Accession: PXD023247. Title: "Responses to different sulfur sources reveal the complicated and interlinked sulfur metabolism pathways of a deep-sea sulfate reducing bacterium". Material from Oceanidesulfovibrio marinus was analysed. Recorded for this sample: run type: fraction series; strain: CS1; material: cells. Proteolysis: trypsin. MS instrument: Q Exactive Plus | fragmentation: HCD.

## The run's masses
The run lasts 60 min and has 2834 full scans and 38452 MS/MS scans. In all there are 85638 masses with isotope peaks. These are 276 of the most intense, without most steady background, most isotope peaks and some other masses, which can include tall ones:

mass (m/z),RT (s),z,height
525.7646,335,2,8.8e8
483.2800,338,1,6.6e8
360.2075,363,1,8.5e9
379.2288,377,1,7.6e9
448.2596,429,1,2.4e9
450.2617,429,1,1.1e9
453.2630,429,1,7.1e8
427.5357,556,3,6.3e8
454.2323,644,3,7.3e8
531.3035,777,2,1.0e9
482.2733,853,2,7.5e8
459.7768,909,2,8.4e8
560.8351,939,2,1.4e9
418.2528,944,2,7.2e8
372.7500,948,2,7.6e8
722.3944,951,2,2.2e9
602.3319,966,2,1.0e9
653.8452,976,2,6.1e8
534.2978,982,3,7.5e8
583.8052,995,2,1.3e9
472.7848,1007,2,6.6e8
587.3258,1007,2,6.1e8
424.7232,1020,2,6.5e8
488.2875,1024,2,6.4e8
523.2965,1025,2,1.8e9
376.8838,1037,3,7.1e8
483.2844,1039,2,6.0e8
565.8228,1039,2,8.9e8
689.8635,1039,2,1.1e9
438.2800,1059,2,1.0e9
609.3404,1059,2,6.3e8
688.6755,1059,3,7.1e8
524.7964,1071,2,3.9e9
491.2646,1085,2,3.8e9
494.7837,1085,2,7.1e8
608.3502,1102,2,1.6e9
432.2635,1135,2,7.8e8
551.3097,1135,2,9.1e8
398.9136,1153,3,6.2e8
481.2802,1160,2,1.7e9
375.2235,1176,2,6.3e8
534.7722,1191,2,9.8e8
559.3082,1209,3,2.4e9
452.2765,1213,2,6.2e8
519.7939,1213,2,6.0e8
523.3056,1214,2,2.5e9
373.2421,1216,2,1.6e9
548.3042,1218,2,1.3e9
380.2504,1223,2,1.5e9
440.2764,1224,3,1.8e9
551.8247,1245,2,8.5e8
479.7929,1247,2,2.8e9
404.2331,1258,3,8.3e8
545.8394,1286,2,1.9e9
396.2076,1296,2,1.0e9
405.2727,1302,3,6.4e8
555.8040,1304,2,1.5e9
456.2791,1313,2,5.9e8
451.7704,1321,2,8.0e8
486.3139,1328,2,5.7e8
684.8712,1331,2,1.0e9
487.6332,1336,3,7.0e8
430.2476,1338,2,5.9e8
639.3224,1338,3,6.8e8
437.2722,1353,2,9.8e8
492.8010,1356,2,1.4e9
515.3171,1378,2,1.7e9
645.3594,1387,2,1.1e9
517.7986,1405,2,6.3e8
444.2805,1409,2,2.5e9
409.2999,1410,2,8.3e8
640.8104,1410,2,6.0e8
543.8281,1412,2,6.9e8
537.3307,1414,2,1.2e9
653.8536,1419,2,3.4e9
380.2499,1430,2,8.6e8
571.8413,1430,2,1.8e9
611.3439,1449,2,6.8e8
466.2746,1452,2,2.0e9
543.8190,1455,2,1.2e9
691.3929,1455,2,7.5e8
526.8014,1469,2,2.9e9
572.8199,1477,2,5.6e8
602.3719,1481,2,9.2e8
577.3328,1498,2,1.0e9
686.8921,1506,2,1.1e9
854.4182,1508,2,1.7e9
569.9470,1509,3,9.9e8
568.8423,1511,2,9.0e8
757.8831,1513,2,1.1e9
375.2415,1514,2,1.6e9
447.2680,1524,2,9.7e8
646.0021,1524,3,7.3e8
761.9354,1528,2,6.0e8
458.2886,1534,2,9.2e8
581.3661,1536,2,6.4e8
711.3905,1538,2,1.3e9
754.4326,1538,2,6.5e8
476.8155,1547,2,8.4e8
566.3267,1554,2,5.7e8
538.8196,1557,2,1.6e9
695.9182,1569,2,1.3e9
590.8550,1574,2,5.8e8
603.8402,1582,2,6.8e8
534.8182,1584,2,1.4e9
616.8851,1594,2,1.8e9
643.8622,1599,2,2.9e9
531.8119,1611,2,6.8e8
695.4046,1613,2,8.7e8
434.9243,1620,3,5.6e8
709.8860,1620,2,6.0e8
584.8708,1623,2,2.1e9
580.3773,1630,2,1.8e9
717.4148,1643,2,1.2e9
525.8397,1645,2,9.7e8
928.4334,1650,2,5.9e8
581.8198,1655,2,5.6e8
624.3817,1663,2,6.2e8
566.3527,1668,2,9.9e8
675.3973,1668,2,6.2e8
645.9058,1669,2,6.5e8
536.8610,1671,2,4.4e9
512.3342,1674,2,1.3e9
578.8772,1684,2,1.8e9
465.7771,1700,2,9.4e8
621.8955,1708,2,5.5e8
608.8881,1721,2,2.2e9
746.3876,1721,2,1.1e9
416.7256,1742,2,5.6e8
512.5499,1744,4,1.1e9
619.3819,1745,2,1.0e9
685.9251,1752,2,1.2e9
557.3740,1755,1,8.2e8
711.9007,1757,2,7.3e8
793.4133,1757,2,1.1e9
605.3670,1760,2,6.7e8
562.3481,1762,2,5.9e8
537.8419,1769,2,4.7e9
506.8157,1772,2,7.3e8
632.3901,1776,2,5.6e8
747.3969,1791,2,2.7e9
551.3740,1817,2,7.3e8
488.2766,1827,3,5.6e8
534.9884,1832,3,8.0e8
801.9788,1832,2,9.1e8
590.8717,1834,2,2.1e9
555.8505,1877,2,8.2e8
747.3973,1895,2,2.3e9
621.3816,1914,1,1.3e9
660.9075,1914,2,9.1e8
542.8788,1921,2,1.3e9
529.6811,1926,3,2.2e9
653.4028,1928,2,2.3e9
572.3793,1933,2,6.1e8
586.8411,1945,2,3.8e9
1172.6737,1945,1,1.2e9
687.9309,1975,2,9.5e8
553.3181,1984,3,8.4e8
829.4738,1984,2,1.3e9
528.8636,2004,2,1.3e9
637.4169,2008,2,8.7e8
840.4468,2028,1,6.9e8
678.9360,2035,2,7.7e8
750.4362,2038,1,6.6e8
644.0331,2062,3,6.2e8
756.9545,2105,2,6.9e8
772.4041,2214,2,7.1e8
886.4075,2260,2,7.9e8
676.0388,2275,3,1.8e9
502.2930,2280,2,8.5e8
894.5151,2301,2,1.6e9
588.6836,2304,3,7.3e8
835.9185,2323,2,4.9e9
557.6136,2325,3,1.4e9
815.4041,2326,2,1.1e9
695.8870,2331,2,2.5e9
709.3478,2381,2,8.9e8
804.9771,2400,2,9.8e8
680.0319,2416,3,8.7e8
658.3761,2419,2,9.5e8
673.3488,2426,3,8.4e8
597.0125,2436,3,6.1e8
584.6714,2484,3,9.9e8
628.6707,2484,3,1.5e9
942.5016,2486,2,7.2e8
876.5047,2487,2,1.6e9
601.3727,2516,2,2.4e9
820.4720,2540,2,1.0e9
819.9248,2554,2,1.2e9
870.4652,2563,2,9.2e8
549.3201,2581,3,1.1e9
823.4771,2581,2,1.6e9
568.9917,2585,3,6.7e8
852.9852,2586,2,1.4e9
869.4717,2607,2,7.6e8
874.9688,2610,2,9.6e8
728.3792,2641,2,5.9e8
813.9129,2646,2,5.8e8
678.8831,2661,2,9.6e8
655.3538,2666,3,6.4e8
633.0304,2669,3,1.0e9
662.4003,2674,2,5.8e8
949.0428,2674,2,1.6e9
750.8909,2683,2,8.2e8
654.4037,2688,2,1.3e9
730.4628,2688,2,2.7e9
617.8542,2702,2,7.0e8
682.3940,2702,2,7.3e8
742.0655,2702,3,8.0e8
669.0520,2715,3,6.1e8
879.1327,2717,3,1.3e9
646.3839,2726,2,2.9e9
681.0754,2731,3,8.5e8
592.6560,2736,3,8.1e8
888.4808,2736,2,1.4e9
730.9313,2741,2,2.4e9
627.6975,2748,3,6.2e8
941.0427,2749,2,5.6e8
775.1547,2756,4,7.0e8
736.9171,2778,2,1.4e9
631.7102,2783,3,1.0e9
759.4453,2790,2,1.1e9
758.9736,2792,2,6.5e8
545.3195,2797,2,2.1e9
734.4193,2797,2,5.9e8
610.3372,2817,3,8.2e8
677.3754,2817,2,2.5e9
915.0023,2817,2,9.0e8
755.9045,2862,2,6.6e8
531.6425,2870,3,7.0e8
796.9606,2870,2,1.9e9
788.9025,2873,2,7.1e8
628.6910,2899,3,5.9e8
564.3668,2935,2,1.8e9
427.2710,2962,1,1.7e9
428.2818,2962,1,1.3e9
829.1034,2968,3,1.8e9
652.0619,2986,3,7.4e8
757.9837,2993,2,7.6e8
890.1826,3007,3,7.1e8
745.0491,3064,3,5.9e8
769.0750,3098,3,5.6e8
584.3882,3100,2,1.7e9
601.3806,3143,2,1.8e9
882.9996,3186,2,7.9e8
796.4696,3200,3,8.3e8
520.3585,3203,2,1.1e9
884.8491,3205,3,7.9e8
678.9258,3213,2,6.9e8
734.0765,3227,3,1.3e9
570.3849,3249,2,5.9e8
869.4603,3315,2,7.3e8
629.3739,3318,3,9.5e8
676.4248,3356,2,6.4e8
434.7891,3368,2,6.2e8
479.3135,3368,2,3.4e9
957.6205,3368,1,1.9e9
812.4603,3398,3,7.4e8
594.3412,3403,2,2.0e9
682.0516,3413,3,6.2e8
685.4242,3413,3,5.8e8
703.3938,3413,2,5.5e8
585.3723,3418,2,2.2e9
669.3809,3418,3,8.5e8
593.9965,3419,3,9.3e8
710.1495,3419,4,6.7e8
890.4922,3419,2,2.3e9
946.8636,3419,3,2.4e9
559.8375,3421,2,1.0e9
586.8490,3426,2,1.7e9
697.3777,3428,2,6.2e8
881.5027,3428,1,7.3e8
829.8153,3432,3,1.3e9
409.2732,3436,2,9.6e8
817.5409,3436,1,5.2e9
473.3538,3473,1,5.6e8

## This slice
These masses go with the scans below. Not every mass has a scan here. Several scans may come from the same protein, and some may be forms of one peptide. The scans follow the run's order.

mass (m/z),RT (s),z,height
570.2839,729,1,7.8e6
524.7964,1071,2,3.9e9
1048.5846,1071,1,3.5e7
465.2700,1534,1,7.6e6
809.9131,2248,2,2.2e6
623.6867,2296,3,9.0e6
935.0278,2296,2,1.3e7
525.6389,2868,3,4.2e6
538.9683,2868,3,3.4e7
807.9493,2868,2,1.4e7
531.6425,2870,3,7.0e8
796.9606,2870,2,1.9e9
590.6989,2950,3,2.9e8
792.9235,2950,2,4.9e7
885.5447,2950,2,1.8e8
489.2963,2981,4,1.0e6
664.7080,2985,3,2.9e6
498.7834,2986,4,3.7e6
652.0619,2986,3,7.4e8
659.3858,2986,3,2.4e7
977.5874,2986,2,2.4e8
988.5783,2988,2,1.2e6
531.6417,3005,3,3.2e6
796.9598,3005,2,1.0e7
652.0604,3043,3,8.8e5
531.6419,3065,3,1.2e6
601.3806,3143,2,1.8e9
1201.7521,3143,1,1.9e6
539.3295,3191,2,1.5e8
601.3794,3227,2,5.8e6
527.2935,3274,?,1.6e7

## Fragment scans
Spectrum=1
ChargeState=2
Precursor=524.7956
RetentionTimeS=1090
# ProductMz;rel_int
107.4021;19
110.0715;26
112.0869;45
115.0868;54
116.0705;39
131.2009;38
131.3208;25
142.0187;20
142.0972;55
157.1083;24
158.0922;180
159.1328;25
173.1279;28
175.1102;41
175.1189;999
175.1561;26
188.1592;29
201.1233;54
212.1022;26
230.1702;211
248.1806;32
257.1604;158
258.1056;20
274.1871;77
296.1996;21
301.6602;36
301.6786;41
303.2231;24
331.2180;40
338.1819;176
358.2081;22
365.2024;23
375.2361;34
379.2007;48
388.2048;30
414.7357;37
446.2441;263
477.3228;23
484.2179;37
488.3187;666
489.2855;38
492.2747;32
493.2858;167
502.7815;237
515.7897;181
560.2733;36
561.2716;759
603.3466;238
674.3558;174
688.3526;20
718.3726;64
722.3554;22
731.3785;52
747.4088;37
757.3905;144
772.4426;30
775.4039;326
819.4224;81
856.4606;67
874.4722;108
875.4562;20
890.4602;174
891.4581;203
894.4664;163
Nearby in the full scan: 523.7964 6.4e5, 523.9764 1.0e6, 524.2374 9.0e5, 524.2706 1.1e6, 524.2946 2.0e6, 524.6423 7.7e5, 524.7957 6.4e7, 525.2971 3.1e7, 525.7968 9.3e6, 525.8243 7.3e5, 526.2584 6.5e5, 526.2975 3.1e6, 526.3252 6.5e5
Peak identities: 175.1189 [y1], 274.1871 [y2], 375.2361 [y3], 488.3187 [y4], 603.3466 [y5], 718.3726 [y6], 331.2180 [b1], 446.2441 [b2], 561.2716 [b3], 674.3558 [b4], 775.4039 [b5], 874.4722 [b6], 157.1083 [y1-H2O], 158.0922 [y1-NH3], 257.1604 [y2-NH3], 358.2081 [y3-NH3], 757.3905 [b5-H2O], 856.4606 [b6-H2O], 303.2231 [a1], 747.4088 [a5], 515.7897 [prec-H2O^2], 173.1279 [int(TV-CO)], 201.1233 [int(TV)], 112.0869 [R-NH3 immonium], 230.1702 [intact tag]
Assignment: [+229.1629]-TDDLTVR
Probability correct: 0.99

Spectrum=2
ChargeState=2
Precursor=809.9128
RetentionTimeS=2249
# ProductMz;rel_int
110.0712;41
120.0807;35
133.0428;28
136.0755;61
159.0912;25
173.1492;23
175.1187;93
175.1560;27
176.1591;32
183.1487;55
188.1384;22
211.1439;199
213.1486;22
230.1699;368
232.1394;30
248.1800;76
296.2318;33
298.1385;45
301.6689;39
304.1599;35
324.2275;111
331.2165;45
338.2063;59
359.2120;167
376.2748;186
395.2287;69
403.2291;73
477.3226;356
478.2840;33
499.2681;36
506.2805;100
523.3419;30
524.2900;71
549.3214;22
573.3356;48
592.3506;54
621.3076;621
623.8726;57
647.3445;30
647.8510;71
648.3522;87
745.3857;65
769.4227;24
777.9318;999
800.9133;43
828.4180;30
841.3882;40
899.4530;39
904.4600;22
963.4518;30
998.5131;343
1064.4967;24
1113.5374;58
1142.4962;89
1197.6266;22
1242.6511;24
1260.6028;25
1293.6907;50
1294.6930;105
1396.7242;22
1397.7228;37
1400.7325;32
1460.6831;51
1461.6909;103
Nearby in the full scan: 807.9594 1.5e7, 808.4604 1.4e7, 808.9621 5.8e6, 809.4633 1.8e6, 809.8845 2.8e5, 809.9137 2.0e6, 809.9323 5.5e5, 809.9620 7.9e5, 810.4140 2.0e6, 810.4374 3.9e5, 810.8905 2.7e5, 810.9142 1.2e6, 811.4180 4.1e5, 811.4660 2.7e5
Peak identities: 376.2748 [y1], 477.3226 [y2], 592.3506 [y3], 998.5131 [y6], 1113.5374 [y7], 1260.6028 [y8], 359.2120 [b1], 506.2805 [b2], 621.3076 [b3], 841.3882 [b5], 1142.4962 [b7], 331.2165 [a1], 478.2840 [a2], 120.0807 [F immonium], 136.0755 [Y immonium], 159.0912 [W immonium], 230.1699 [intact tag]
Assignment: [+229.1629]-EFDGYWDTK[+229.1629]
Probability correct: 0.99

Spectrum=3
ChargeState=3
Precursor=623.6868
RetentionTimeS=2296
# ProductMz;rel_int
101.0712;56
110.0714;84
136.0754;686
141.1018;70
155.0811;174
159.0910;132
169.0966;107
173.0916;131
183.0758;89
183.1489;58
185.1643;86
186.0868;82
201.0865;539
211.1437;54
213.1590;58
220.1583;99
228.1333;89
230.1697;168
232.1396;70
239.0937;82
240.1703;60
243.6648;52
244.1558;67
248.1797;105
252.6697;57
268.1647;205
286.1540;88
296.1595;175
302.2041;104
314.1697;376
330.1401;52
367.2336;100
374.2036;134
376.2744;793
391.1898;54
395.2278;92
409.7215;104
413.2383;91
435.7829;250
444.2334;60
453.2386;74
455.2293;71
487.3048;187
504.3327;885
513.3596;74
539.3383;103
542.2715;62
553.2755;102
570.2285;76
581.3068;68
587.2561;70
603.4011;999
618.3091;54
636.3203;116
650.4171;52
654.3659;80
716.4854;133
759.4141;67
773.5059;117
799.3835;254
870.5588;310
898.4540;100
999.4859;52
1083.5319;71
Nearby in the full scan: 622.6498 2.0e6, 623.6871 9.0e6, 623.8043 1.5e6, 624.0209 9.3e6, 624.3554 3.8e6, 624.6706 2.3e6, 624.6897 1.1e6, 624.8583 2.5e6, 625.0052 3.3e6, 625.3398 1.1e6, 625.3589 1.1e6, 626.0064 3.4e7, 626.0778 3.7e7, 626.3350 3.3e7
Peak identities: 376.2744 [y1], 504.3327 [y2], 252.6697 [y2^2], 603.4011 [y3], 302.2041 [y3^2], 716.4854 [y4], 773.5059 [y5], 870.5588 [y6], 435.7829 [y6^2], 201.0865 [b2], 314.1697 [b3], 413.2383 [b4], 999.4859 [b9], 487.3048 [y2-NH3], 244.1558 [y2-NH3^2], 183.0758 [b2-H2O], 296.1595 [b3-H2O], 395.2278 [b4-H2O], 581.3068 [b5-H2O], 173.0916 [a2], 155.0811 [int(PG)], 185.1643 [int(IV-CO)], 213.1590 [int(IV)], 228.1333 [int(VQ)], 268.1647 [int(PGI)], 286.1540 [int(VW)], 330.1401 [int(TNN)], 367.2336 [int(PGIV)], 101.0712 [Q immonium], 159.0910 [W immonium], 230.1697 [intact tag]
Assignment: EAIVWATNNPGIVQK[+229.1629]
Probability correct: 0.99

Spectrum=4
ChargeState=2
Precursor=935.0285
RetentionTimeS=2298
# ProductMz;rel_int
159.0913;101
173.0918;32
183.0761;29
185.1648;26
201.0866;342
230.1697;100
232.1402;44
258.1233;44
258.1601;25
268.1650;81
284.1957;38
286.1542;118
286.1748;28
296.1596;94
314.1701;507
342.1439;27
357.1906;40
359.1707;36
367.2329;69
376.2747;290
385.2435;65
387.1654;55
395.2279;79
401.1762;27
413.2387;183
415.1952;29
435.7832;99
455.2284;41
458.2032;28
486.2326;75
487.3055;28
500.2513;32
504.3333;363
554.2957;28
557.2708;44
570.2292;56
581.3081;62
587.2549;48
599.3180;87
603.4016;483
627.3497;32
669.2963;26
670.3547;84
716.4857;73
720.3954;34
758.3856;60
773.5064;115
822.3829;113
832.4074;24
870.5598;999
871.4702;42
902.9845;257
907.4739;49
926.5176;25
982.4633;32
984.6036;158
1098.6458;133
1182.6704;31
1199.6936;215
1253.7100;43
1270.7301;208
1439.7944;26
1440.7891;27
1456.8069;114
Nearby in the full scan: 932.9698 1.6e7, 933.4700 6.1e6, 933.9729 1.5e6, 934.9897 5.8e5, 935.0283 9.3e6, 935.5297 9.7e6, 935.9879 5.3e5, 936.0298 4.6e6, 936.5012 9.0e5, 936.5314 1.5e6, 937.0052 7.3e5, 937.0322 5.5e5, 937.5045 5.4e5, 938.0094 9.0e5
Same neutral mass as scan 3, in a different charge state and at about the same time. The peaks in common include scan 3's b3, b4, y1, y2, y3, y4, y5 and y6.
Peak identities: 376.2747 [y1], 504.3333 [y2], 603.4016 [y3], 716.4857 [y4], 773.5064 [y5], 870.5598 [y6], 984.6036 [y7], 1098.6458 [y8], 1199.6936 [y9], 1270.7301 [y10], 1456.8069 [y11], 201.0866 [b2], 314.1701 [b3], 413.2387 [b4], 599.3180 [b5], 670.3547 [b6], 487.3055 [y2-NH3], 1182.6704 [y9-NH3], 1253.7100 [y10-NH3], 627.3497 [y10-NH3^2], 1439.7944 [y11-NH3], 720.3954 [y11-NH3^2], 183.0761 [b2-H2O], 296.1596 [b3-H2O], 395.2279 [b4-H2O], 581.3081 [b5-H2O], 982.4633 [b9-NH3], 173.0918 [a2], 286.1748 [a3], 385.2435 [a4], 926.5176 [prec-NH3^2], 258.1233 [int(WA)], 258.1601 [int(VW-CO)], 268.1650 [int(PGI)], 284.1957 [int(AIV)], 286.1542 [int(VW)], 357.1906 [int(VWA)], 359.1707 [int(WAT)], 367.2329 [int(PGIV)], 401.1762 [int(ATNN)], 159.0913 [W immonium], 230.1697 [intact tag], 1440.7891 [y11-NH3 isotope]
Assignment: EAIVWATNNPGIVQK[+229.1629]
Probability correct: 0.99

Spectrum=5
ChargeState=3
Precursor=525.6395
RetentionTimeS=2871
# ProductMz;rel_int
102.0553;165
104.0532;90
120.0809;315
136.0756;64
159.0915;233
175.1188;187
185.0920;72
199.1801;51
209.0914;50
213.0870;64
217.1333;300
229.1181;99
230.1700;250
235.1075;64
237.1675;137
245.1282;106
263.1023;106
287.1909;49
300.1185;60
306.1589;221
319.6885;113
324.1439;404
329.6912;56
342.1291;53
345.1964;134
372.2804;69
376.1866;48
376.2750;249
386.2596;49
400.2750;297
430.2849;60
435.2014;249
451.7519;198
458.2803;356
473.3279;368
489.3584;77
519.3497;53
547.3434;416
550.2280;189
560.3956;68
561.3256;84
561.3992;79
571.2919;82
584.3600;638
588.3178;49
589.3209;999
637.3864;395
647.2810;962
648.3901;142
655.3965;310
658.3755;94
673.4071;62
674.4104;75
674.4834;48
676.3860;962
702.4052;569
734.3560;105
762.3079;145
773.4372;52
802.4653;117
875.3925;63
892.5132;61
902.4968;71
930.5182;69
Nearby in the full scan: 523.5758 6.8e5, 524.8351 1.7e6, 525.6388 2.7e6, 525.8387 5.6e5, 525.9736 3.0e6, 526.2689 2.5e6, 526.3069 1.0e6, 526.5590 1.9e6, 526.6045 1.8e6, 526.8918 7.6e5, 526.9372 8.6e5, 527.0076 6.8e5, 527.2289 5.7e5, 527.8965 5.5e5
Peak identities: 376.2750 [y1], 473.3279 [y2], 237.1675 [y2^2], 584.3600 [y3], 655.3965 [y4], 802.4653 [y5], 588.3178 [y8^2], 287.1909 [b1], 400.2750 [b2], 547.3434 [b3], 676.3860 [b4], 773.4372 [b5], 637.3864 [y4-H2O], 319.6885 [y4-NH3^2], 658.3755 [b4-H2O], 902.4968 [b6-H2O], 372.2804 [a2], 519.3497 [a3], 648.3901 [a4], 102.0553 [E immonium], 120.0809 [F immonium], 230.1700 [intact tag]
Assignment: [+229.1629]-GLFEPFAE[-18.0106]PK[+229.1629]
Probability correct: 0.85
Could also be: another sequence or form [0.15]

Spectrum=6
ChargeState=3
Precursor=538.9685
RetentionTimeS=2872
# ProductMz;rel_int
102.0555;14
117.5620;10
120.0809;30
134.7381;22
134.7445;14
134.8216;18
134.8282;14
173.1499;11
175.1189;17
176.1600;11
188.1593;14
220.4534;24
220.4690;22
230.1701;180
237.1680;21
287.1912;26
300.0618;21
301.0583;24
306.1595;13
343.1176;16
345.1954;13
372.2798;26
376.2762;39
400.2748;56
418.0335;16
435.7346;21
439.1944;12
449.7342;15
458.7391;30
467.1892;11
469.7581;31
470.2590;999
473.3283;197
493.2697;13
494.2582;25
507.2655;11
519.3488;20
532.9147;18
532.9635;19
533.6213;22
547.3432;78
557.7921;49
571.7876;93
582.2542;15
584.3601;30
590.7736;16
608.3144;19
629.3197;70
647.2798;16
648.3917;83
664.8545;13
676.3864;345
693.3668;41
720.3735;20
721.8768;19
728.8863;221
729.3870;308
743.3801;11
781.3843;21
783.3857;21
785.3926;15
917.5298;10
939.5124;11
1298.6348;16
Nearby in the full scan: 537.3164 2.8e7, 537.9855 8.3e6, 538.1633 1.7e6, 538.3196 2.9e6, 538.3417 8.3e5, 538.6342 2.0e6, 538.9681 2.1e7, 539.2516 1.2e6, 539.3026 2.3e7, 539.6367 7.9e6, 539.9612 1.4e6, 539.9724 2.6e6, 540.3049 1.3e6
Against scan 5, this peptide measures about 39.99 Da heavier. Recurring here: scan 5's b1, b2, b3, b4, y1, y2 and y2^2. Moved by the same mass, divided by the ion's charge: that scan's y8^2 to 608.3144.
Peak identities: 376.2762 [y1], 473.3283 [y2], 237.1680 [y2^2], 939.5124 [y6], 470.2590 [y6^2], 608.3144 [y8^2], 664.8545 [y9^2], 287.1912 [b1], 400.2748 [b2], 547.3432 [b3], 676.3864 [b4], 372.2798 [a2], 519.3488 [a3], 648.3917 [a4], 532.9635 [prec-H2O^3], 467.1892 [int(PFAE[+21.9819])], 102.0555 [E immonium], 120.0809 [F immonium], 230.1701 [intact tag]
Assignment: [+229.1629]-GLFEPFAEPK[+229.1629] + a sodium ion in place of a proton (+21.982 Da) (site open)
Probability correct: 0.90

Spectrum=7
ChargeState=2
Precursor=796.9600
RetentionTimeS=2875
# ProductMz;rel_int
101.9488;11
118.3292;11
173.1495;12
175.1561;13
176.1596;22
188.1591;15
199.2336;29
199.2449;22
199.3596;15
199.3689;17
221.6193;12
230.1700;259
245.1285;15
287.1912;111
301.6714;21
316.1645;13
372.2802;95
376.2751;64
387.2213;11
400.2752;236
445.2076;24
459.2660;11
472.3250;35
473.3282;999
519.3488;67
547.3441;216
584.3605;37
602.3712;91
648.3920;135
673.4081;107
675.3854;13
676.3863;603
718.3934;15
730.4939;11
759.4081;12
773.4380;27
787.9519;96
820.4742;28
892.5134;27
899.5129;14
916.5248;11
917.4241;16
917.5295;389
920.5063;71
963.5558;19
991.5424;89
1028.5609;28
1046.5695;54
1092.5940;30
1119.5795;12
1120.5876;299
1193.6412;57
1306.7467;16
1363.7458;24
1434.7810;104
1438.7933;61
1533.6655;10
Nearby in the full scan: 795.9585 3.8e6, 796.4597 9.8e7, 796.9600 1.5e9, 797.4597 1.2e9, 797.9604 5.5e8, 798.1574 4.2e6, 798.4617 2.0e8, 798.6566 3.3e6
Compared with scan 5, the neutral mass is about 18.01 Da heavier. Recurring here: that scan's b1, b2, b3, b4, b5, y1 and y2. Moved by the same mass: that scan's y3 to 602.3712, y4 to 673.4081, y5 to 820.4742.
Peak identities: 376.2751 [y1], 473.3282 [y2], 602.3712 [y3], 673.4081 [y4], 820.4742 [y5], 917.5295 [y6], 459.2660 [y6^2], 1046.5695 [y7], 1193.6412 [y8], 287.1912 [b1], 400.2752 [b2], 547.3441 [b3], 676.3863 [b4], 773.4380 [b5], 920.5063 [b6], 991.5424 [b7], 1120.5876 [b8], 584.3605 [y3-H2O], 899.5129 [y6-H2O], 1028.5609 [y7-H2O], 372.2802 [a2], 519.3488 [a3], 648.3920 [a4], 892.5134 [a6], 963.5558 [a7], 1092.5940 [a8], 787.9519 [prec-H2O^2], 245.1285 [int(PF)], 316.1645 [int(PFA)], 445.2076 [int(EPFA)], 230.1700 [intact tag]
Assignment: [+229.1629]-GLFEPFAEPK[+229.1629]
Probability correct: 0.99

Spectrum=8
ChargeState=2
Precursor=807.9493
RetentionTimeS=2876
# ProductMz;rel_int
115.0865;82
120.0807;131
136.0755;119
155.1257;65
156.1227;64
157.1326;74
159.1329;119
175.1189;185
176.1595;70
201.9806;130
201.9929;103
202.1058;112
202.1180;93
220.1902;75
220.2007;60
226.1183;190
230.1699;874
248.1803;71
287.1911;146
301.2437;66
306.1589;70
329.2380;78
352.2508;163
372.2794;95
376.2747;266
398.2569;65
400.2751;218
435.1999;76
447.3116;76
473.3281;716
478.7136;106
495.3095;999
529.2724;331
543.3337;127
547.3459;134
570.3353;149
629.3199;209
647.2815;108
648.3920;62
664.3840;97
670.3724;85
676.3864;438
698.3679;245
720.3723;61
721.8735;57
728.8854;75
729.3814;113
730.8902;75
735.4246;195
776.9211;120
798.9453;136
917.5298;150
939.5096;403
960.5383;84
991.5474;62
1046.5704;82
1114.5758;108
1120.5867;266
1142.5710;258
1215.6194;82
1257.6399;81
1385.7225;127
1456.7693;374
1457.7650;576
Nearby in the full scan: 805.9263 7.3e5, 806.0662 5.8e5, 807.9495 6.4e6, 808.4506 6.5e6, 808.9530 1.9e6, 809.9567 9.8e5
The same neutral mass as scan 6, in a different charge state and at about the same time. Shared peaks include that scan's b1, b2, b3, b4, y1, y2 and y6.
Peak identities: 376.2747 [y1], 473.3281 [y2], 939.5096 [y6], 1215.6194 [y8], 287.1911 [b1], 400.2751 [b2], 547.3459 [b3], 676.3864 [b4], 991.5474 [b7], 1142.5710 [b8], 372.2794 [a2], 648.3920 [a4], 1114.5758 [a8], 798.9453 [prec-H2O^2], 120.0807 [F immonium], 230.1699 [intact tag]
Assignment: [+229.1629]-GLFEPFAEPK[+229.1629], carrying a sodium ion in place of a proton (+21.982 Da) at an undetermined site
Probability correct: 0.90

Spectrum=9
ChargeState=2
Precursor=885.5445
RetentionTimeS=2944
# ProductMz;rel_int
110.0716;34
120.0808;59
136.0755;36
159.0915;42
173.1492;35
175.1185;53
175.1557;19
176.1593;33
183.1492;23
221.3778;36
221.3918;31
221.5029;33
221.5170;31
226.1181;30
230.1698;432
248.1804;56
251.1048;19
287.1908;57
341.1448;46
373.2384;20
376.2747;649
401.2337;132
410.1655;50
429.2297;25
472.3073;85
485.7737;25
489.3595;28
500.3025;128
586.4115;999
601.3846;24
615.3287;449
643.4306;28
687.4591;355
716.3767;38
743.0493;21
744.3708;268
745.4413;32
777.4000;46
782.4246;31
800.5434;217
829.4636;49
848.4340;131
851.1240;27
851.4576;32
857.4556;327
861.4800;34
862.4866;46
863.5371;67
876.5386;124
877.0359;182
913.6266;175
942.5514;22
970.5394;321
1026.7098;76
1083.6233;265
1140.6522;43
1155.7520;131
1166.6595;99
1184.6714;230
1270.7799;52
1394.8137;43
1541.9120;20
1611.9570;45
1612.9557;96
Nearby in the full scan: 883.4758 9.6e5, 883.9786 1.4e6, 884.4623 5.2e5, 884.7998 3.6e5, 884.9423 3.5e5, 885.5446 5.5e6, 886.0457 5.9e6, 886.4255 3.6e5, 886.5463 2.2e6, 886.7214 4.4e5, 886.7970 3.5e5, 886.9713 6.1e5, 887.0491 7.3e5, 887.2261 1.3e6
Peak identities: 376.2747 [y1], 489.3595 [y2], 586.4115 [y3], 687.4591 [y4], 800.5434 [y5], 913.6266 [y6], 1026.7098 [y7], 1155.7520 [y8], 1270.7799 [y9], 287.1908 [b1], 401.2337 [b2], 500.3025 [b3], 615.3287 [b4], 744.3708 [b5], 857.4556 [b6], 970.5394 [b7], 1083.6233 [b8], 1184.6714 [b9], 1394.8137 [b11], 1166.6595 [b9-H2O], 373.2384 [a2], 472.3073 [a3], 716.3767 [a5], 829.4636 [a6], 876.5386 [prec-H2O^2], 877.0359 [prec-NH3^2], 230.1698 [intact tag]
Assignment: [+229.1629]-GNVDEIILTPIK[+229.1629]
Probability correct: 0.99

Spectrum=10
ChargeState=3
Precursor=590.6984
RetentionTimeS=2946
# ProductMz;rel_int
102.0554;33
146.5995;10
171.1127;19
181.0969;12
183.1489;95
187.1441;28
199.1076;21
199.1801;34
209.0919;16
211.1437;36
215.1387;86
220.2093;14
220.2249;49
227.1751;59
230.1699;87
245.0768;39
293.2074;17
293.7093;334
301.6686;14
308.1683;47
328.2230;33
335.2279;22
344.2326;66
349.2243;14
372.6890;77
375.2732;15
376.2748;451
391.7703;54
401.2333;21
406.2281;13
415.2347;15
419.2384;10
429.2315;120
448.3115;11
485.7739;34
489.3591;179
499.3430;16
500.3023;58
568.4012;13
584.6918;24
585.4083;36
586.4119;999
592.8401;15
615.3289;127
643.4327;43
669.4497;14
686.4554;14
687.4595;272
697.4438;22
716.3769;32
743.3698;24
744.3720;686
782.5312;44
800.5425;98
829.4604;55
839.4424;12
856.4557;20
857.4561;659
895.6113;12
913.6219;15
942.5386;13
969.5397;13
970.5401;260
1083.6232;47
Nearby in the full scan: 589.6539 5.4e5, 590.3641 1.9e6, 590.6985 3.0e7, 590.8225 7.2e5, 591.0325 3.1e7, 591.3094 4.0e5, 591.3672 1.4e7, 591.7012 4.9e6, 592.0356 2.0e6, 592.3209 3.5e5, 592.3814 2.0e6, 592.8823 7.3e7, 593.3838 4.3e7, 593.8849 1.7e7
The same neutral mass as scan 9, at another charge and at about the same time. The peaks in common include that scan's b7, b8, y1, y2, y3, y4, y5 and y6.
Peak identities: 376.2748 [y1], 489.3591 [y2], 586.4119 [y3], 293.7093 [y3^2], 687.4595 [y4], 344.2326 [y4^2], 800.5425 [y5], 913.6219 [y6], 401.2333 [b2], 500.3023 [b3], 615.3289 [b4], 744.3720 [b5], 857.4561 [b6], 970.5401 [b7], 1083.6232 [b8], 568.4012 [y3-H2O], 669.4497 [y4-H2O], 335.2279 [y4-H2O^2], 782.5312 [y5-H2O], 391.7703 [y5-H2O^2], 895.6113 [y6-H2O], 448.3115 [y6-H2O^2], 839.4424 [b6-H2O], 716.3769 [a5], 829.4604 [a6], 942.5386 [a7], 584.6918 [prec-H2O^3], 171.1127 [int(TP-CO)], 181.0969 [int(TP-H2O)], 183.1489 [int(PI-CO)], 187.1441 [int(LT-CO)], 199.1076 [int(TP)], 199.1801 [int(II-CO)], 211.1437 [int(PI)], 215.1387 [int(LT)], 227.1751 [int(II)], 245.0768 [int(DE)], 328.2230 [int(ILT)], 102.0554 [E immonium], 230.1699 [intact tag]
Assignment: [+229.1629]-GNVDEIILTPIK[+229.1629]
Probability correct: 0.99

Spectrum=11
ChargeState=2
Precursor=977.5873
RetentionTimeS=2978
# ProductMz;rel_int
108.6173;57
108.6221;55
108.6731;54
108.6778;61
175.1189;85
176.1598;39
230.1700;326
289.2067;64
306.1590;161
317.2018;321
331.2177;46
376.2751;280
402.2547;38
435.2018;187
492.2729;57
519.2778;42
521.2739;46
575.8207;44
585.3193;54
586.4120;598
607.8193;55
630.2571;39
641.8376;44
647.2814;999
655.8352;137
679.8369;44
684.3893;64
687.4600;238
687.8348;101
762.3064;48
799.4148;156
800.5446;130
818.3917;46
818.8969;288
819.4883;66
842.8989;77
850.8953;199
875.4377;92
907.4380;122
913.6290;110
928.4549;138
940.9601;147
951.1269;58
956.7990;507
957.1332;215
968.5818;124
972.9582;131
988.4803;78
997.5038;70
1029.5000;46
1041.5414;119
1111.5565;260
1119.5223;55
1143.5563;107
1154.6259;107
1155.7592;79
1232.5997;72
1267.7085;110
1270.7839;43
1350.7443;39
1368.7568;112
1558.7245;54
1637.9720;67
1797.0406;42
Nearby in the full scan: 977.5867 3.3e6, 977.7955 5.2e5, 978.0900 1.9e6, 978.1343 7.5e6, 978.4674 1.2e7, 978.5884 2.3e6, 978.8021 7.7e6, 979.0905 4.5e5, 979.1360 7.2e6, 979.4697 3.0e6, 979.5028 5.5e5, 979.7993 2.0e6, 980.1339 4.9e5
Compared with scan 9, the neutral mass is about 184.09 Da heavier. Recurring here: that scan's y1, y3, y4, y5, y6, y8 and y9. Shifted by that mass: that scan's b2 to 585.3193 (b4 here), b3 to 684.3893 (b5 here), b4 to 799.4148 (b6 here), b5 to 928.4549 (b7 here), b6 to 1041.5414 (b8 here).
Peak identities: 376.2751 [y1], 586.4120 [y3], 687.4600 [y4], 800.5446 [y5], 913.6290 [y6], 1155.7592 [y8], 1270.7839 [y9], 1637.9720 [y13], 819.4883 [y13^2], 317.2018 [b1], 585.3193 [b4], 684.3893 [b5], 799.4148 [b6], 928.4549 [b7], 1041.5414 [b8], 1154.6259 [b9], 1267.7085 [b10], 1368.7568 [b11], 1350.7443 [b11-H2O], 289.2067 [a1], 968.5818 [prec-H2O^2], 230.1700 [intact tag]
Assignment: [+229.1629]-SPGNVDEIILTPIK[+229.1629]
Probability correct: 0.99

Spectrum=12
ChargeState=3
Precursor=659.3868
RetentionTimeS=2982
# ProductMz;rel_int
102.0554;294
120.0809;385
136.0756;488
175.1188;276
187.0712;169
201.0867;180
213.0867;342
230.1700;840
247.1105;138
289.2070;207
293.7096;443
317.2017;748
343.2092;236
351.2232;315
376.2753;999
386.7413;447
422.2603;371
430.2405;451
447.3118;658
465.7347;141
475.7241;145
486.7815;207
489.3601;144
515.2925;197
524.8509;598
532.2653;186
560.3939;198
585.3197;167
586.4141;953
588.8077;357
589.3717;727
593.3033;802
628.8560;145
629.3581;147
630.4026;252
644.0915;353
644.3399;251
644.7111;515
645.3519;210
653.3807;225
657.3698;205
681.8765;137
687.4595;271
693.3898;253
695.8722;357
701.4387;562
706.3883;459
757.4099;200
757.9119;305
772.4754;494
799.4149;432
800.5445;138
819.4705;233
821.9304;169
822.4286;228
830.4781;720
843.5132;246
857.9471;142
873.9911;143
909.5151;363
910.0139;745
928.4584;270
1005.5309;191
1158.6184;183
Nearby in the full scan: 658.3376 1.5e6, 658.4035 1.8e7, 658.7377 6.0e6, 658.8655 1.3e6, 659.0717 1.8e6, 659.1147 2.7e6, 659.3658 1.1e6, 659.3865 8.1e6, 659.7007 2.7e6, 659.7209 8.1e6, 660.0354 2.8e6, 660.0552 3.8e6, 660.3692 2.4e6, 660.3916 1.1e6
Peak identities: no assignments
Assignment: unassigned

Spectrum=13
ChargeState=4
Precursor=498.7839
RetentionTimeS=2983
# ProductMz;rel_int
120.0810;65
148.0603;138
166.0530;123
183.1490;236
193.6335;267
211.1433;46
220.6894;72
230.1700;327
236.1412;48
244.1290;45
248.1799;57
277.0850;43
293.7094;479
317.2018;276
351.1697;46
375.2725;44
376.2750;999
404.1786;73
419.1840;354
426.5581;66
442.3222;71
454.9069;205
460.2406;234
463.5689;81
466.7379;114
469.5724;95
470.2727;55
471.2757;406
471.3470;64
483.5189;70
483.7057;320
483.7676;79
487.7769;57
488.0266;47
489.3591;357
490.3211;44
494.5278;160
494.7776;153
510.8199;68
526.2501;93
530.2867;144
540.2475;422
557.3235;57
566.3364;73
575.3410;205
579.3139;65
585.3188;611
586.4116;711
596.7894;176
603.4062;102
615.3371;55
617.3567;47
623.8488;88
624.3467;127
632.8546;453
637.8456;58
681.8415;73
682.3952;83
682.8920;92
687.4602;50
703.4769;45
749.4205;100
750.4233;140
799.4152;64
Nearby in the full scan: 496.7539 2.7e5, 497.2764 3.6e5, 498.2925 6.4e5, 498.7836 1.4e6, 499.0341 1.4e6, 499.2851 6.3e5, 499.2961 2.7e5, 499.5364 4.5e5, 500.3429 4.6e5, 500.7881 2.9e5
Relative to scan 11, this peptide measures about 37.95 Da heavier. The peaks in common include that scan's b1, b4, y1, y3 and y4.
Peak identities: 376.2750 [y1], 489.3591 [y2], 586.4116 [y3], 293.7094 [y3^2], 687.4602 [y4], 317.2018 [b1], 471.2757 [b3], 585.3188 [b4], 471.3470 [y2-H2O], 557.3235 [a4], 494.5278 [prec-NH3^4], 230.1700 [intact tag], 494.7776 [prec-NH3^4 isotope]
Assignment: [+229.1629]-SPGNVDEIILTPIK[+229.1629] with a calcium ion in place of two protons (+37.947 Da); the site is not settled
Probability correct: 0.90

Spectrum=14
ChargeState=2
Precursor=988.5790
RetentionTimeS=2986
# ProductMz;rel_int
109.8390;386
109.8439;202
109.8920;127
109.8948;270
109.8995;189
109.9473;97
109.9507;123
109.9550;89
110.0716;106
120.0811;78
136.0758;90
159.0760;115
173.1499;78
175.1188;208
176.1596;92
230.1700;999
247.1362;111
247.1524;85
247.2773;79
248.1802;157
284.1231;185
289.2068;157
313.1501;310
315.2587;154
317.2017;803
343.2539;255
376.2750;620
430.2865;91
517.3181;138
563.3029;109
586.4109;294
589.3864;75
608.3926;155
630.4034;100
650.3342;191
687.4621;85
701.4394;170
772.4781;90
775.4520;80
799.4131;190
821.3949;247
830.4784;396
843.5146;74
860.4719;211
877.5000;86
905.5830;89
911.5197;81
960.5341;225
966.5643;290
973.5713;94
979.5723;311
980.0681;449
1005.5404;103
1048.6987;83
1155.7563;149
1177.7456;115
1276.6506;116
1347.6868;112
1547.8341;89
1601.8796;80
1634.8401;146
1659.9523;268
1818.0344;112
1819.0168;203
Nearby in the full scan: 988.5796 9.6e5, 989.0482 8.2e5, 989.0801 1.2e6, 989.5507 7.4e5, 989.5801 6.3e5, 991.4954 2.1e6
Peak identities: 376.2750 [y1], 586.4109 [y3], 687.4621 [y4], 1155.7563 [y8], 1659.9523 [y13], 830.4784 [y13^2], 317.2017 [b1], 821.3949 [b6], 289.2068 [a1], 979.5723 [prec-H2O^2], 980.0681 [prec-NH3^2], 230.1700 [intact tag]
Assignment: [+229.1629]-SPGNVDEIILTPIK[+229.1629] and a sodium ion in place of a proton (+21.982 Da), position not fixed by the fragments
Probability correct: 0.35
Could also be: another sequence or form [0.65]

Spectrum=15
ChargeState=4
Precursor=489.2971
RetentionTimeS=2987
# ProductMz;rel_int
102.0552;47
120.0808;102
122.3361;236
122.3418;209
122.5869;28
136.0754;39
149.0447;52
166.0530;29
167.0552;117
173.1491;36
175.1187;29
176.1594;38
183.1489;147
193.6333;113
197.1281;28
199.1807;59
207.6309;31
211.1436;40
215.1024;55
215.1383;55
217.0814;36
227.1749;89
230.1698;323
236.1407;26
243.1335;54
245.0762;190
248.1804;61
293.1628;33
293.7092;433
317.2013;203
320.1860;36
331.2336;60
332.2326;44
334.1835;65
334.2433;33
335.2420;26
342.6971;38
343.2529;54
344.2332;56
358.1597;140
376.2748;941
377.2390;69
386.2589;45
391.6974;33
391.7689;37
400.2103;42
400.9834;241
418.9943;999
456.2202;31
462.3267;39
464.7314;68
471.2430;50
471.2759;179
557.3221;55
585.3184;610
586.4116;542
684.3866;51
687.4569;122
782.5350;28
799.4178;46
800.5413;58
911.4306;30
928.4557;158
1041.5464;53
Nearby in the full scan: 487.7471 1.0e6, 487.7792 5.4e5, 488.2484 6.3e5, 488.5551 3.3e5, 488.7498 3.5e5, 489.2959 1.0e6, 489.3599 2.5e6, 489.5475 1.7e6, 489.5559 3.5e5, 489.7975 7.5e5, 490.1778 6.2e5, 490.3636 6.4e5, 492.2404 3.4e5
Same neutral mass as scan 11, in a different charge state and at about the same time. Shared peaks include that scan's b5, b6, b7, b8, y1, y3, y4 and y5.
Peak identities: 376.2748 [y1], 586.4116 [y3], 293.7092 [y3^2], 687.4569 [y4], 344.2332 [y4^2], 800.5413 [y5], 317.2013 [b1], 471.2759 [b3], 585.3184 [b4], 684.3866 [b5], 799.4178 [b6], 928.4557 [b7], 1041.5464 [b8], 782.5350 [y5-H2O], 391.7689 [y5-H2O^2], 911.4306 [b7-NH3], 386.2589 [a2], 557.3221 [a4], 183.1489 [int(PI-CO)], 197.1281 [int(LT-H2O)], 199.1807 [int(II-CO)], 211.1436 [int(PI)], 215.1024 [int(VD)], 215.1383 [int(LT)], 217.0814 [int(DE-CO)], 227.1749 [int(II)], 243.1335 [int(EI)], 245.0762 [int(DE)], 358.1597 [int(DEI)], 471.2430 [int(DEII)], 102.0552 [E immonium], 230.1698 [intact tag]
Assignment: [+229.1629]-SPGNVDEIILTPIK[+229.1629]
Probability correct: 0.99

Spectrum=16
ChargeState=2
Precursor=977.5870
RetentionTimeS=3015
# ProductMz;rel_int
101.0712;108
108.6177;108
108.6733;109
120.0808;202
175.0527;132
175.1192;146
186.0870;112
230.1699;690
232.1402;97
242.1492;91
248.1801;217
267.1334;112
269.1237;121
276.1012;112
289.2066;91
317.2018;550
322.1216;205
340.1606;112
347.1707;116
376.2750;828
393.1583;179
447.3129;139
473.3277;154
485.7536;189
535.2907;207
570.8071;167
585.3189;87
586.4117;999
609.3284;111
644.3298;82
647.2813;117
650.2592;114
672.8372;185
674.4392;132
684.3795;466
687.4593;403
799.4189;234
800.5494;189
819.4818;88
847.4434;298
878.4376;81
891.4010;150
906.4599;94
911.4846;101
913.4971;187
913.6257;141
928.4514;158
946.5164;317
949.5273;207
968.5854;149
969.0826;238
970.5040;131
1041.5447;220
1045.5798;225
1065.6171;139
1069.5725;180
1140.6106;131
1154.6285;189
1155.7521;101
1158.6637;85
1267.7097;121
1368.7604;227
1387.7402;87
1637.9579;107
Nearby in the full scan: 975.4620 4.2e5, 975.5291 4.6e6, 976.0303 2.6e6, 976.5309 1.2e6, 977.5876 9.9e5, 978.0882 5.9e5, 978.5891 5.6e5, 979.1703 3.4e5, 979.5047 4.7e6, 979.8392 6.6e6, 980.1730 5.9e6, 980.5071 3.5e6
Same neutral mass as scan 15, at another charge and at about the same time. Shared peaks include scan 15's b5, b6, b7, b8, y1, y3, y4 and y5.
Peak identities: 376.2750 [y1], 586.4117 [y3], 687.4593 [y4], 800.5494 [y5], 913.6257 [y6], 1155.7521 [y8], 1637.9579 [y13], 819.4818 [y13^2], 317.2018 [b1], 585.3189 [b4], 684.3795 [b5], 799.4189 [b6], 928.4514 [b7], 1041.5447 [b8], 1154.6285 [b9], 1267.7097 [b10], 1368.7604 [b11], 289.2066 [a1], 968.5854 [prec-H2O^2], 969.0826 [prec-NH3^2], 269.1237 [int(PGN)], 230.1699 [intact tag]
Assignment: [+229.1629]-SPGNVDEIILTPIK[+229.1629]
Probability correct: 0.99

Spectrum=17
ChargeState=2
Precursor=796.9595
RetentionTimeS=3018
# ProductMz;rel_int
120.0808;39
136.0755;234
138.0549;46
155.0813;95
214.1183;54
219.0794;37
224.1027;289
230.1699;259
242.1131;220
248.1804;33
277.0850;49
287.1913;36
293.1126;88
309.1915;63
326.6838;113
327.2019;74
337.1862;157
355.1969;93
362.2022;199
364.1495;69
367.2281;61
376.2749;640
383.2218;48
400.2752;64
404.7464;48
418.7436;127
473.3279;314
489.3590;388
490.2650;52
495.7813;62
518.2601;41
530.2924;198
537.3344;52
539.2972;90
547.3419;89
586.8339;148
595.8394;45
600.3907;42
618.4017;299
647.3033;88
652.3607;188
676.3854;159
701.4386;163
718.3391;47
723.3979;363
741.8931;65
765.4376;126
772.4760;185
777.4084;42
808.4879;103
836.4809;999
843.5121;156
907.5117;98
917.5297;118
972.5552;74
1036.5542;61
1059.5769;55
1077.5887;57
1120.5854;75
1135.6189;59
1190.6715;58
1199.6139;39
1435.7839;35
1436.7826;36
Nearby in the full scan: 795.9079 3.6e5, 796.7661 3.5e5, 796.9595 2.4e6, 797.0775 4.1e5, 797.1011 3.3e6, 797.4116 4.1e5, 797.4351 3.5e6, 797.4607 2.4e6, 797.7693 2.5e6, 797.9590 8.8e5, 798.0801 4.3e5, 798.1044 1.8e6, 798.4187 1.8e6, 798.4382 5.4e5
Same precursor as scan 7, but 2 min later. Recurring here: that scan's b1, b2, b3, b4, b8, y1, y2 and y6.
Peak identities: 376.2749 [y1], 473.3279 [y2], 917.5297 [y6], 287.1913 [b1], 400.2752 [b2], 547.3419 [b3], 676.3854 [b4], 1120.5854 [b8], 120.0808 [F immonium], 230.1699 [intact tag]
Assignment: [+229.1629]-GLFEPFAEPK[+229.1629]
Probability correct: 0.99
Likely also present: [+229.1629]-HGIDALPGSLYEAAM[+15.9949]ELK[+229.1629]/3 at m/z 797.10, with 489.3590 [y2], 537.3344 [b3], 618.4017 [y3], 652.3607 [b4], 723.3979 [b5], 765.4376 [y4], 836.4809 [b6], 907.5117 [y6], 1036.5542 [y7], 1077.5887 [b9], 1190.6715 [b10], 1199.6139 [y8]

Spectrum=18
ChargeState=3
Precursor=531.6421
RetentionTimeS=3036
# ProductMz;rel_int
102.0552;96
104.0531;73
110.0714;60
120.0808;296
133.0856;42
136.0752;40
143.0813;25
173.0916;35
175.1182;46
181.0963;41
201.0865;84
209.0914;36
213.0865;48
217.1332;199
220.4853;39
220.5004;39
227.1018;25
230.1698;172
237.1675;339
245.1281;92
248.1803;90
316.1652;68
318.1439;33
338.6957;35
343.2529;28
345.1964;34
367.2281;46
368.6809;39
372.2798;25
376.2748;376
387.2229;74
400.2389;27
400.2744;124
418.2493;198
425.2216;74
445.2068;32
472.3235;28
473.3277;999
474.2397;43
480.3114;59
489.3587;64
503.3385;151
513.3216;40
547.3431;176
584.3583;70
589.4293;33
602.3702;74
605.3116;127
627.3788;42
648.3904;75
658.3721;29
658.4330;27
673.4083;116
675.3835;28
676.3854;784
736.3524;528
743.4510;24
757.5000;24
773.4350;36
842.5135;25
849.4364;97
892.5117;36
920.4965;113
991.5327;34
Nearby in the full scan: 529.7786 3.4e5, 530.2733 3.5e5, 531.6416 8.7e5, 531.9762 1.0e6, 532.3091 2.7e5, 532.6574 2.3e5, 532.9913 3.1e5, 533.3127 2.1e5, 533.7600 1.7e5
Same neutral mass as scan 17, in a different charge state and at about the same time. Shared peaks include that scan's b2, b3, b4, y1 and y2.
Peak identities: 376.2748 [y1], 473.3277 [y2], 237.1675 [y2^2], 602.3702 [y3], 673.4083 [y4], 400.2744 [b2], 547.3431 [b3], 676.3854 [b4], 773.4350 [b5], 584.3583 [y3-H2O], 658.3721 [b4-H2O], 372.2798 [a2], 648.3904 [a4], 173.0916 [int(AE-CO)], 201.0865 [int(AE)], 209.0914 [int(EP-H2O)], 217.1332 [int(PF-CO)], 227.1018 [int(EP)], 245.1281 [int(PF)], 316.1652 [int(PFA)], 445.2068 [int(EPFA)], 102.0552 [E immonium], 120.0808 [F immonium], 230.1698 [intact tag]
Assignment: [+229.1629]-GLFEPFAEPK[+229.1629]
Probability correct: 0.99

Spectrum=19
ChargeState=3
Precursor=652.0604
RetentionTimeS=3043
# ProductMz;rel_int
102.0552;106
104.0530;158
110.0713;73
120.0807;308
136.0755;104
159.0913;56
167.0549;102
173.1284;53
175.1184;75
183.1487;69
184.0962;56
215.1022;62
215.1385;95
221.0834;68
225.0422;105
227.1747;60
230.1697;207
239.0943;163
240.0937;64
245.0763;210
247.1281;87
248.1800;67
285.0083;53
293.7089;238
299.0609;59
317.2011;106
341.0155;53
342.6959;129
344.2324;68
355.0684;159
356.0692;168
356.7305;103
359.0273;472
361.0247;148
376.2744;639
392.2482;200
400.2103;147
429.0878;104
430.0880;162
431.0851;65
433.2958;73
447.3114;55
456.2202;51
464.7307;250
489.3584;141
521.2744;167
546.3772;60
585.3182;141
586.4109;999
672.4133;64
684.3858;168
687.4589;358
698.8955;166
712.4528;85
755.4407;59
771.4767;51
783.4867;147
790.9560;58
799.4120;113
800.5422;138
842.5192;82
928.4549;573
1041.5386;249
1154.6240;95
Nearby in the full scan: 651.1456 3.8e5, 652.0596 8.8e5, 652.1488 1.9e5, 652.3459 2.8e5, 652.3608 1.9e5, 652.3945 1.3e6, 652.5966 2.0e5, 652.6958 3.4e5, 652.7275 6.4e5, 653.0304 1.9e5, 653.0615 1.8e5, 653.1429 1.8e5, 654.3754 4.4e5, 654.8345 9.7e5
Same neutral mass as scan 15, at another charge. Shared peaks include scan 15's b7, b8, y1, y3, y3^2, y4, y4^2 and y5.
Peak identities: 376.2744 [y1], 489.3584 [y2], 586.4109 [y3], 293.7089 [y3^2], 687.4589 [y4], 344.2324 [y4^2], 800.5422 [y5], 317.2011 [b1], 585.3182 [b4], 684.3858 [b5], 799.4120 [b6], 928.4549 [b7], 1041.5386 [b8], 1154.6240 [b9], 215.1022 [int(VD)], 215.1385 [int(LT)], 227.1747 [int(II)], 245.0763 [int(DE)], 102.0552 [E immonium], 230.1697 [intact tag]
Assignment: [+229.1629]-SPGNVDEIILTPIK[+229.1629]
Probability correct: 0.99

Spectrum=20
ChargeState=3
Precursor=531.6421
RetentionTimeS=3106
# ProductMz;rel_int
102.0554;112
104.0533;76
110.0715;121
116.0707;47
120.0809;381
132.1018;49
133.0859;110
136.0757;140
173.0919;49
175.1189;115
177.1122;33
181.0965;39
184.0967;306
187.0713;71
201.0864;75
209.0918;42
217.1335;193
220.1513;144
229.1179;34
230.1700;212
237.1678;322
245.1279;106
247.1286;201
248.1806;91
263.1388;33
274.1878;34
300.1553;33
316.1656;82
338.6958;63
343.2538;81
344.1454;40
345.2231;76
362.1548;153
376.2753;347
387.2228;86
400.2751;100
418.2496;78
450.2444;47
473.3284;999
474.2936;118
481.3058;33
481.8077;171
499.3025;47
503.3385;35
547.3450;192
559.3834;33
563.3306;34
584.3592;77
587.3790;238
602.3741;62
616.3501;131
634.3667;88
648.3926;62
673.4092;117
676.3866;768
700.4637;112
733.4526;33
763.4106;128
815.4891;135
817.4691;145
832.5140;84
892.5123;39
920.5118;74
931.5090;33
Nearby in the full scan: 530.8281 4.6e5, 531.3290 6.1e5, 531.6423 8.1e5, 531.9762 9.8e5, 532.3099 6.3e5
The same precursor as scan 18. Shared peaks include that scan's b2, b3, b4, y1, y2, y2^2, y3 and y4.
Peak identities: 376.2753 [y1], 473.3284 [y2], 237.1678 [y2^2], 602.3741 [y3], 673.4092 [y4], 400.2751 [b2], 547.3450 [b3], 676.3866 [b4], 920.5118 [b6], 584.3592 [y3-H2O], 648.3926 [a4], 892.5123 [a6], 173.0919 [int(AE-CO)], 201.0864 [int(AE)], 217.1335 [int(PF-CO)], 245.1279 [int(PF)], 316.1656 [int(PFA)], 102.0554 [E immonium], 120.0809 [F immonium], 230.1700 [intact tag]
Assignment: [+229.1629]-GLFEPFAEPK[+229.1629]
Probability correct: 0.99

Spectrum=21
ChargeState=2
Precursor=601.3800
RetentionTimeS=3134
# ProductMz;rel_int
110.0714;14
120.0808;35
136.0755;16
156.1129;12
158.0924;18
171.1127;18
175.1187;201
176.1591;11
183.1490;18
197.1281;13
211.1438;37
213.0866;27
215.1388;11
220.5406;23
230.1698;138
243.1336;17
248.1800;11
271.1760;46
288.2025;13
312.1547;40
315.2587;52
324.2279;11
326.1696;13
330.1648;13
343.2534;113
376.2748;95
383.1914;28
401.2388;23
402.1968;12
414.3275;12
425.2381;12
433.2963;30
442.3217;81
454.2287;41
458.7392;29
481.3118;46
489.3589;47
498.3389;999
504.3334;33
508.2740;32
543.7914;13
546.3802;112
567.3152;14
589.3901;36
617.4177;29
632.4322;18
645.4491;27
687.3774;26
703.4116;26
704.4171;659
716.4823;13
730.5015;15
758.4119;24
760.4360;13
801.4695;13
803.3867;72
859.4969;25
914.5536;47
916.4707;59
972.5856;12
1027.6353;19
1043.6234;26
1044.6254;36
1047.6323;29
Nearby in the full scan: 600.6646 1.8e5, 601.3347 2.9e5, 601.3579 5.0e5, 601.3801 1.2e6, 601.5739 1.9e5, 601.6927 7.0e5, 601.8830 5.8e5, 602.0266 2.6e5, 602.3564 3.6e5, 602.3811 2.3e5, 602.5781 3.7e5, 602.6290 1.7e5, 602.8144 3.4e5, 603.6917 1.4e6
Peak identities: 175.1187 [y1], 288.2025 [y2], 498.3389 [y4], 760.4360 [y6], 859.4969 [y7], 343.2534 [b1], 442.3217 [b2], 589.3901 [b3], 704.4171 [b4], 801.4695 [b5], 914.5536 [b6], 1027.6353 [b7], 158.0924 [y1-NH3], 271.1760 [y2-NH3], 481.3118 [y4-NH3], 315.2587 [a1], 414.3275 [a2], 183.1490 [int(PL-CO)], 211.1438 [int(PL)], 213.0866 [int(DP)], 324.2279 [int(PLI)], 326.1696 [int(DPL)], 120.0808 [F immonium], 230.1698 [intact tag]
Assignment: [+229.1629]-LVFDPLIR
Probability correct: 0.99

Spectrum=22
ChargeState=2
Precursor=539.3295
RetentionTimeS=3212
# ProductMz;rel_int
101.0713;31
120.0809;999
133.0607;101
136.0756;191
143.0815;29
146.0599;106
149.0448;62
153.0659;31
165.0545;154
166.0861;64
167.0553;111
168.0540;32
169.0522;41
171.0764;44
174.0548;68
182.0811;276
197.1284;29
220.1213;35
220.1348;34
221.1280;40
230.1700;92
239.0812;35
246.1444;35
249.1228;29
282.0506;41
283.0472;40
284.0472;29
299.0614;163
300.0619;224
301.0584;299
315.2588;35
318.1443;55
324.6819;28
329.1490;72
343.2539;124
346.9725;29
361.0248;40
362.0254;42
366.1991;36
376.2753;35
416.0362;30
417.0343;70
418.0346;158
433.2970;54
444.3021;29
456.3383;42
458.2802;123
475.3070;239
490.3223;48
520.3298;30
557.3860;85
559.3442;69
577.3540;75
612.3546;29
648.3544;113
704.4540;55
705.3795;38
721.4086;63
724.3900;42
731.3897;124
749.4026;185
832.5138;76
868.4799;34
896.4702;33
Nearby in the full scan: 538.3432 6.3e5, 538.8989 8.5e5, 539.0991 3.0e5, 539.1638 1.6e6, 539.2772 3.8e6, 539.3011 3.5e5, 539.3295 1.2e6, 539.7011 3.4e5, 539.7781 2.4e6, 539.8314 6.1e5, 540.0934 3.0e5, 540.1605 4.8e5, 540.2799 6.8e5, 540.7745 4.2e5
Peak identities: 133.0607 [y1], 246.1444 [y2], 343.2539 [b1], 456.3383 [b2], 557.3860 [b3], 704.4540 [b4], 832.5138 [b5], 315.2588 [a1], 101.0713 [Q immonium], 120.0809 [F immonium], 230.1700 [intact tag]
Assignment: [+229.1629]-IITFQLN
Probability correct: 0.65
Could also be: another sequence or form [0.35]

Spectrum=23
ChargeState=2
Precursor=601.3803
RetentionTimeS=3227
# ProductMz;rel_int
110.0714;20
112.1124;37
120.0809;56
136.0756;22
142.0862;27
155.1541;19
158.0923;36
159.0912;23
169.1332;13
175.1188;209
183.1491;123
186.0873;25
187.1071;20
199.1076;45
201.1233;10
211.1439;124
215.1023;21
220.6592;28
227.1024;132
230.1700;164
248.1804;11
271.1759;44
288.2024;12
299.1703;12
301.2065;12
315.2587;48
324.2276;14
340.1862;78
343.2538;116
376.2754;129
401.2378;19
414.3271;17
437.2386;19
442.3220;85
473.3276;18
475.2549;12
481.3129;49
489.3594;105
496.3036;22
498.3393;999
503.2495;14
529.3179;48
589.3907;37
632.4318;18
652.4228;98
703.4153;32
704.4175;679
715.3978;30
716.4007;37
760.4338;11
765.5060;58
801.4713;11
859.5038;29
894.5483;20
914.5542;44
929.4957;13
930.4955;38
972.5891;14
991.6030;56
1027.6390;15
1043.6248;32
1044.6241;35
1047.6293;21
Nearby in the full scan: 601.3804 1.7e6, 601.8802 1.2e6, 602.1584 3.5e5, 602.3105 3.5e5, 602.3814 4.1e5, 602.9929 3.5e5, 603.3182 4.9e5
The same precursor as scan 21, but 2 min later. The peaks in common include scan 21's b5, b6, b7, y1, y2, y4, y6 and y7.
Peak identities: 175.1188 [y1], 288.2024 [y2], 498.3393 [y4], 760.4338 [y6], 859.5038 [y7], 343.2538 [b1], 442.3220 [b2], 589.3907 [b3], 704.4175 [b4], 801.4713 [b5], 914.5542 [b6], 1027.6390 [b7], 158.0923 [y1-NH3], 271.1759 [y2-NH3], 481.3129 [y4-NH3], 315.2587 [a1], 414.3271 [a2], 183.1491 [int(PL-CO)], 211.1439 [int(PL)], 324.2276 [int(PLI)], 120.0809 [F immonium], 230.1700 [intact tag]
Assignment: [+229.1629]-LVFDPLIR
Probability correct: 0.99

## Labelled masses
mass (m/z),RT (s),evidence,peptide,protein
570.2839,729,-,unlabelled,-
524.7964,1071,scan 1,[+229.1629]-TDDLTVR,ABC transporter substrate-binding protein (A0A6P1ZEQ2)
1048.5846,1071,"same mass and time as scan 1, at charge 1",[+229.1629]-TDDLTVR,ABC transporter substrate-binding protein (A0A6P1ZEQ2)
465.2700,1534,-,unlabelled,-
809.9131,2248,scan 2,[+229.1629]-EFDGYWDTK[+229.1629],ABC transporter substrate-binding protein (A0A6P1ZEQ2)
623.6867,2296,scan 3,EAIVWATNNPGIVQK[+229.1629],ABC transporter substrate-binding protein (A0A6P1ZEQ2)
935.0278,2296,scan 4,EAIVWATNNPGIVQK[+229.1629],ABC transporter substrate-binding protein (A0A6P1ZEQ2)
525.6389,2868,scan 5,[+229.1629]-GLFEPFAE[-18.0106]PK[+229.1629],ABC transporter substrate-binding protein (A0A6P1ZEQ2)
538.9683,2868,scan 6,[+229.1629]-GLFEPFAEPK[+229.1629] + a sodium ion in place of a proton (+21.982 Da) (site open),ABC transporter substrate-binding protein (A0A6P1ZEQ2)
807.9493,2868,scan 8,"[+229.1629]-GLFEPFAEPK[+229.1629], carrying a sodium ion in place of a proton (+21.982 Da) at an undetermined site",ABC transporter substrate-binding protein (A0A6P1ZEQ2)
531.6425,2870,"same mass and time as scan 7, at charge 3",[+229.1629]-GLFEPFAEPK[+229.1629],ABC transporter substrate-binding protein (A0A6P1ZEQ2)
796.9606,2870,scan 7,[+229.1629]-GLFEPFAEPK[+229.1629],ABC transporter substrate-binding protein (A0A6P1ZEQ2)
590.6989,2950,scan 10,[+229.1629]-GNVDEIILTPIK[+229.1629],ABC transporter substrate-binding protein (A0A6P1ZEQ2)
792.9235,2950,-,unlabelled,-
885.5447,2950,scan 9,[+229.1629]-GNVDEIILTPIK[+229.1629],ABC transporter substrate-binding protein (A0A6P1ZEQ2)
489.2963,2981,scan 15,[+229.1629]-SPGNVDEIILTPIK[+229.1629],ABC transporter substrate-binding protein (A0A6P1ZEQ2)
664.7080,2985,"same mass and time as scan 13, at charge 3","[+229.1629]-SPGNVDEIILTPIK[+229.1629], carrying a calcium ion in place of two protons (+37.947 Da) at an undetermined site",ABC transporter substrate-binding protein (A0A6P1ZEQ2)
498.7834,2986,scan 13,[+229.1629]-SPGNVDEIILTPIK[+229.1629] + a calcium ion in place of two protons (+37.947 Da) (site open),ABC transporter substrate-binding protein (A0A6P1ZEQ2)
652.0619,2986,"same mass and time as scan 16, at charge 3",[+229.1629]-SPGNVDEIILTPIK[+229.1629],ABC transporter substrate-binding protein (A0A6P1ZEQ2)
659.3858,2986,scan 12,unlabelled,-
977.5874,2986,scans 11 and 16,[+229.1629]-SPGNVDEIILTPIK[+229.1629],ABC transporter substrate-binding protein (A0A6P1ZEQ2)
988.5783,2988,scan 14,"[+229.1629]-SPGNVDEIILTPIK[+229.1629] and a sodium ion in place of a proton (+21.982 Da), position not fixed by the fragments (only a guess)","ABC transporter substrate-binding protein (A0A6P1ZEQ2), if the peptide is right"
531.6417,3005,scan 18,[+229.1629]-GLFEPFAEPK[+229.1629],ABC transporter substrate-binding protein (A0A6P1ZEQ2)
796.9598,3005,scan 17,[+229.1629]-GLFEPFAEPK[+229.1629],ABC transporter substrate-binding protein (A0A6P1ZEQ2)
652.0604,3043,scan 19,[+229.1629]-SPGNVDEIILTPIK[+229.1629],ABC transporter substrate-binding protein (A0A6P1ZEQ2)
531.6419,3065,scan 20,[+229.1629]-GLFEPFAEPK[+229.1629],ABC transporter substrate-binding protein (A0A6P1ZEQ2)
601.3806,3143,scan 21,[+229.1629]-LVFDPLIR,ABC transporter substrate-binding protein (A0A6P1ZEQ2)
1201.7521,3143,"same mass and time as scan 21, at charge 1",[+229.1629]-LVFDPLIR,ABC transporter substrate-binding protein (A0A6P1ZEQ2)
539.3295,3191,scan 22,[+229.1629]-IITFQLN (uncertain),"ABC transporter substrate-binding protein (A0A6P1ZEQ2), if the peptide is right"
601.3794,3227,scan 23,[+229.1629]-LVFDPLIR,ABC transporter substrate-binding protein (A0A6P1ZEQ2)
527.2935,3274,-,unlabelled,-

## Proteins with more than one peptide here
- Scans 1, 2, 3, 4, 5, 6, 7, 8, 9, 10, 11, 13, 15, 16, 17, 18, 19, 20, 21 and 23: 7 peptides of ABC transporter substrate-binding protein (DQK91_19555, A0A6P1ZEQ2). These scans cover residues 52-59, 77-83, 118-127, 206-228 and 292-306 of its 516 residues. Scans 14 and 22 may belong here too.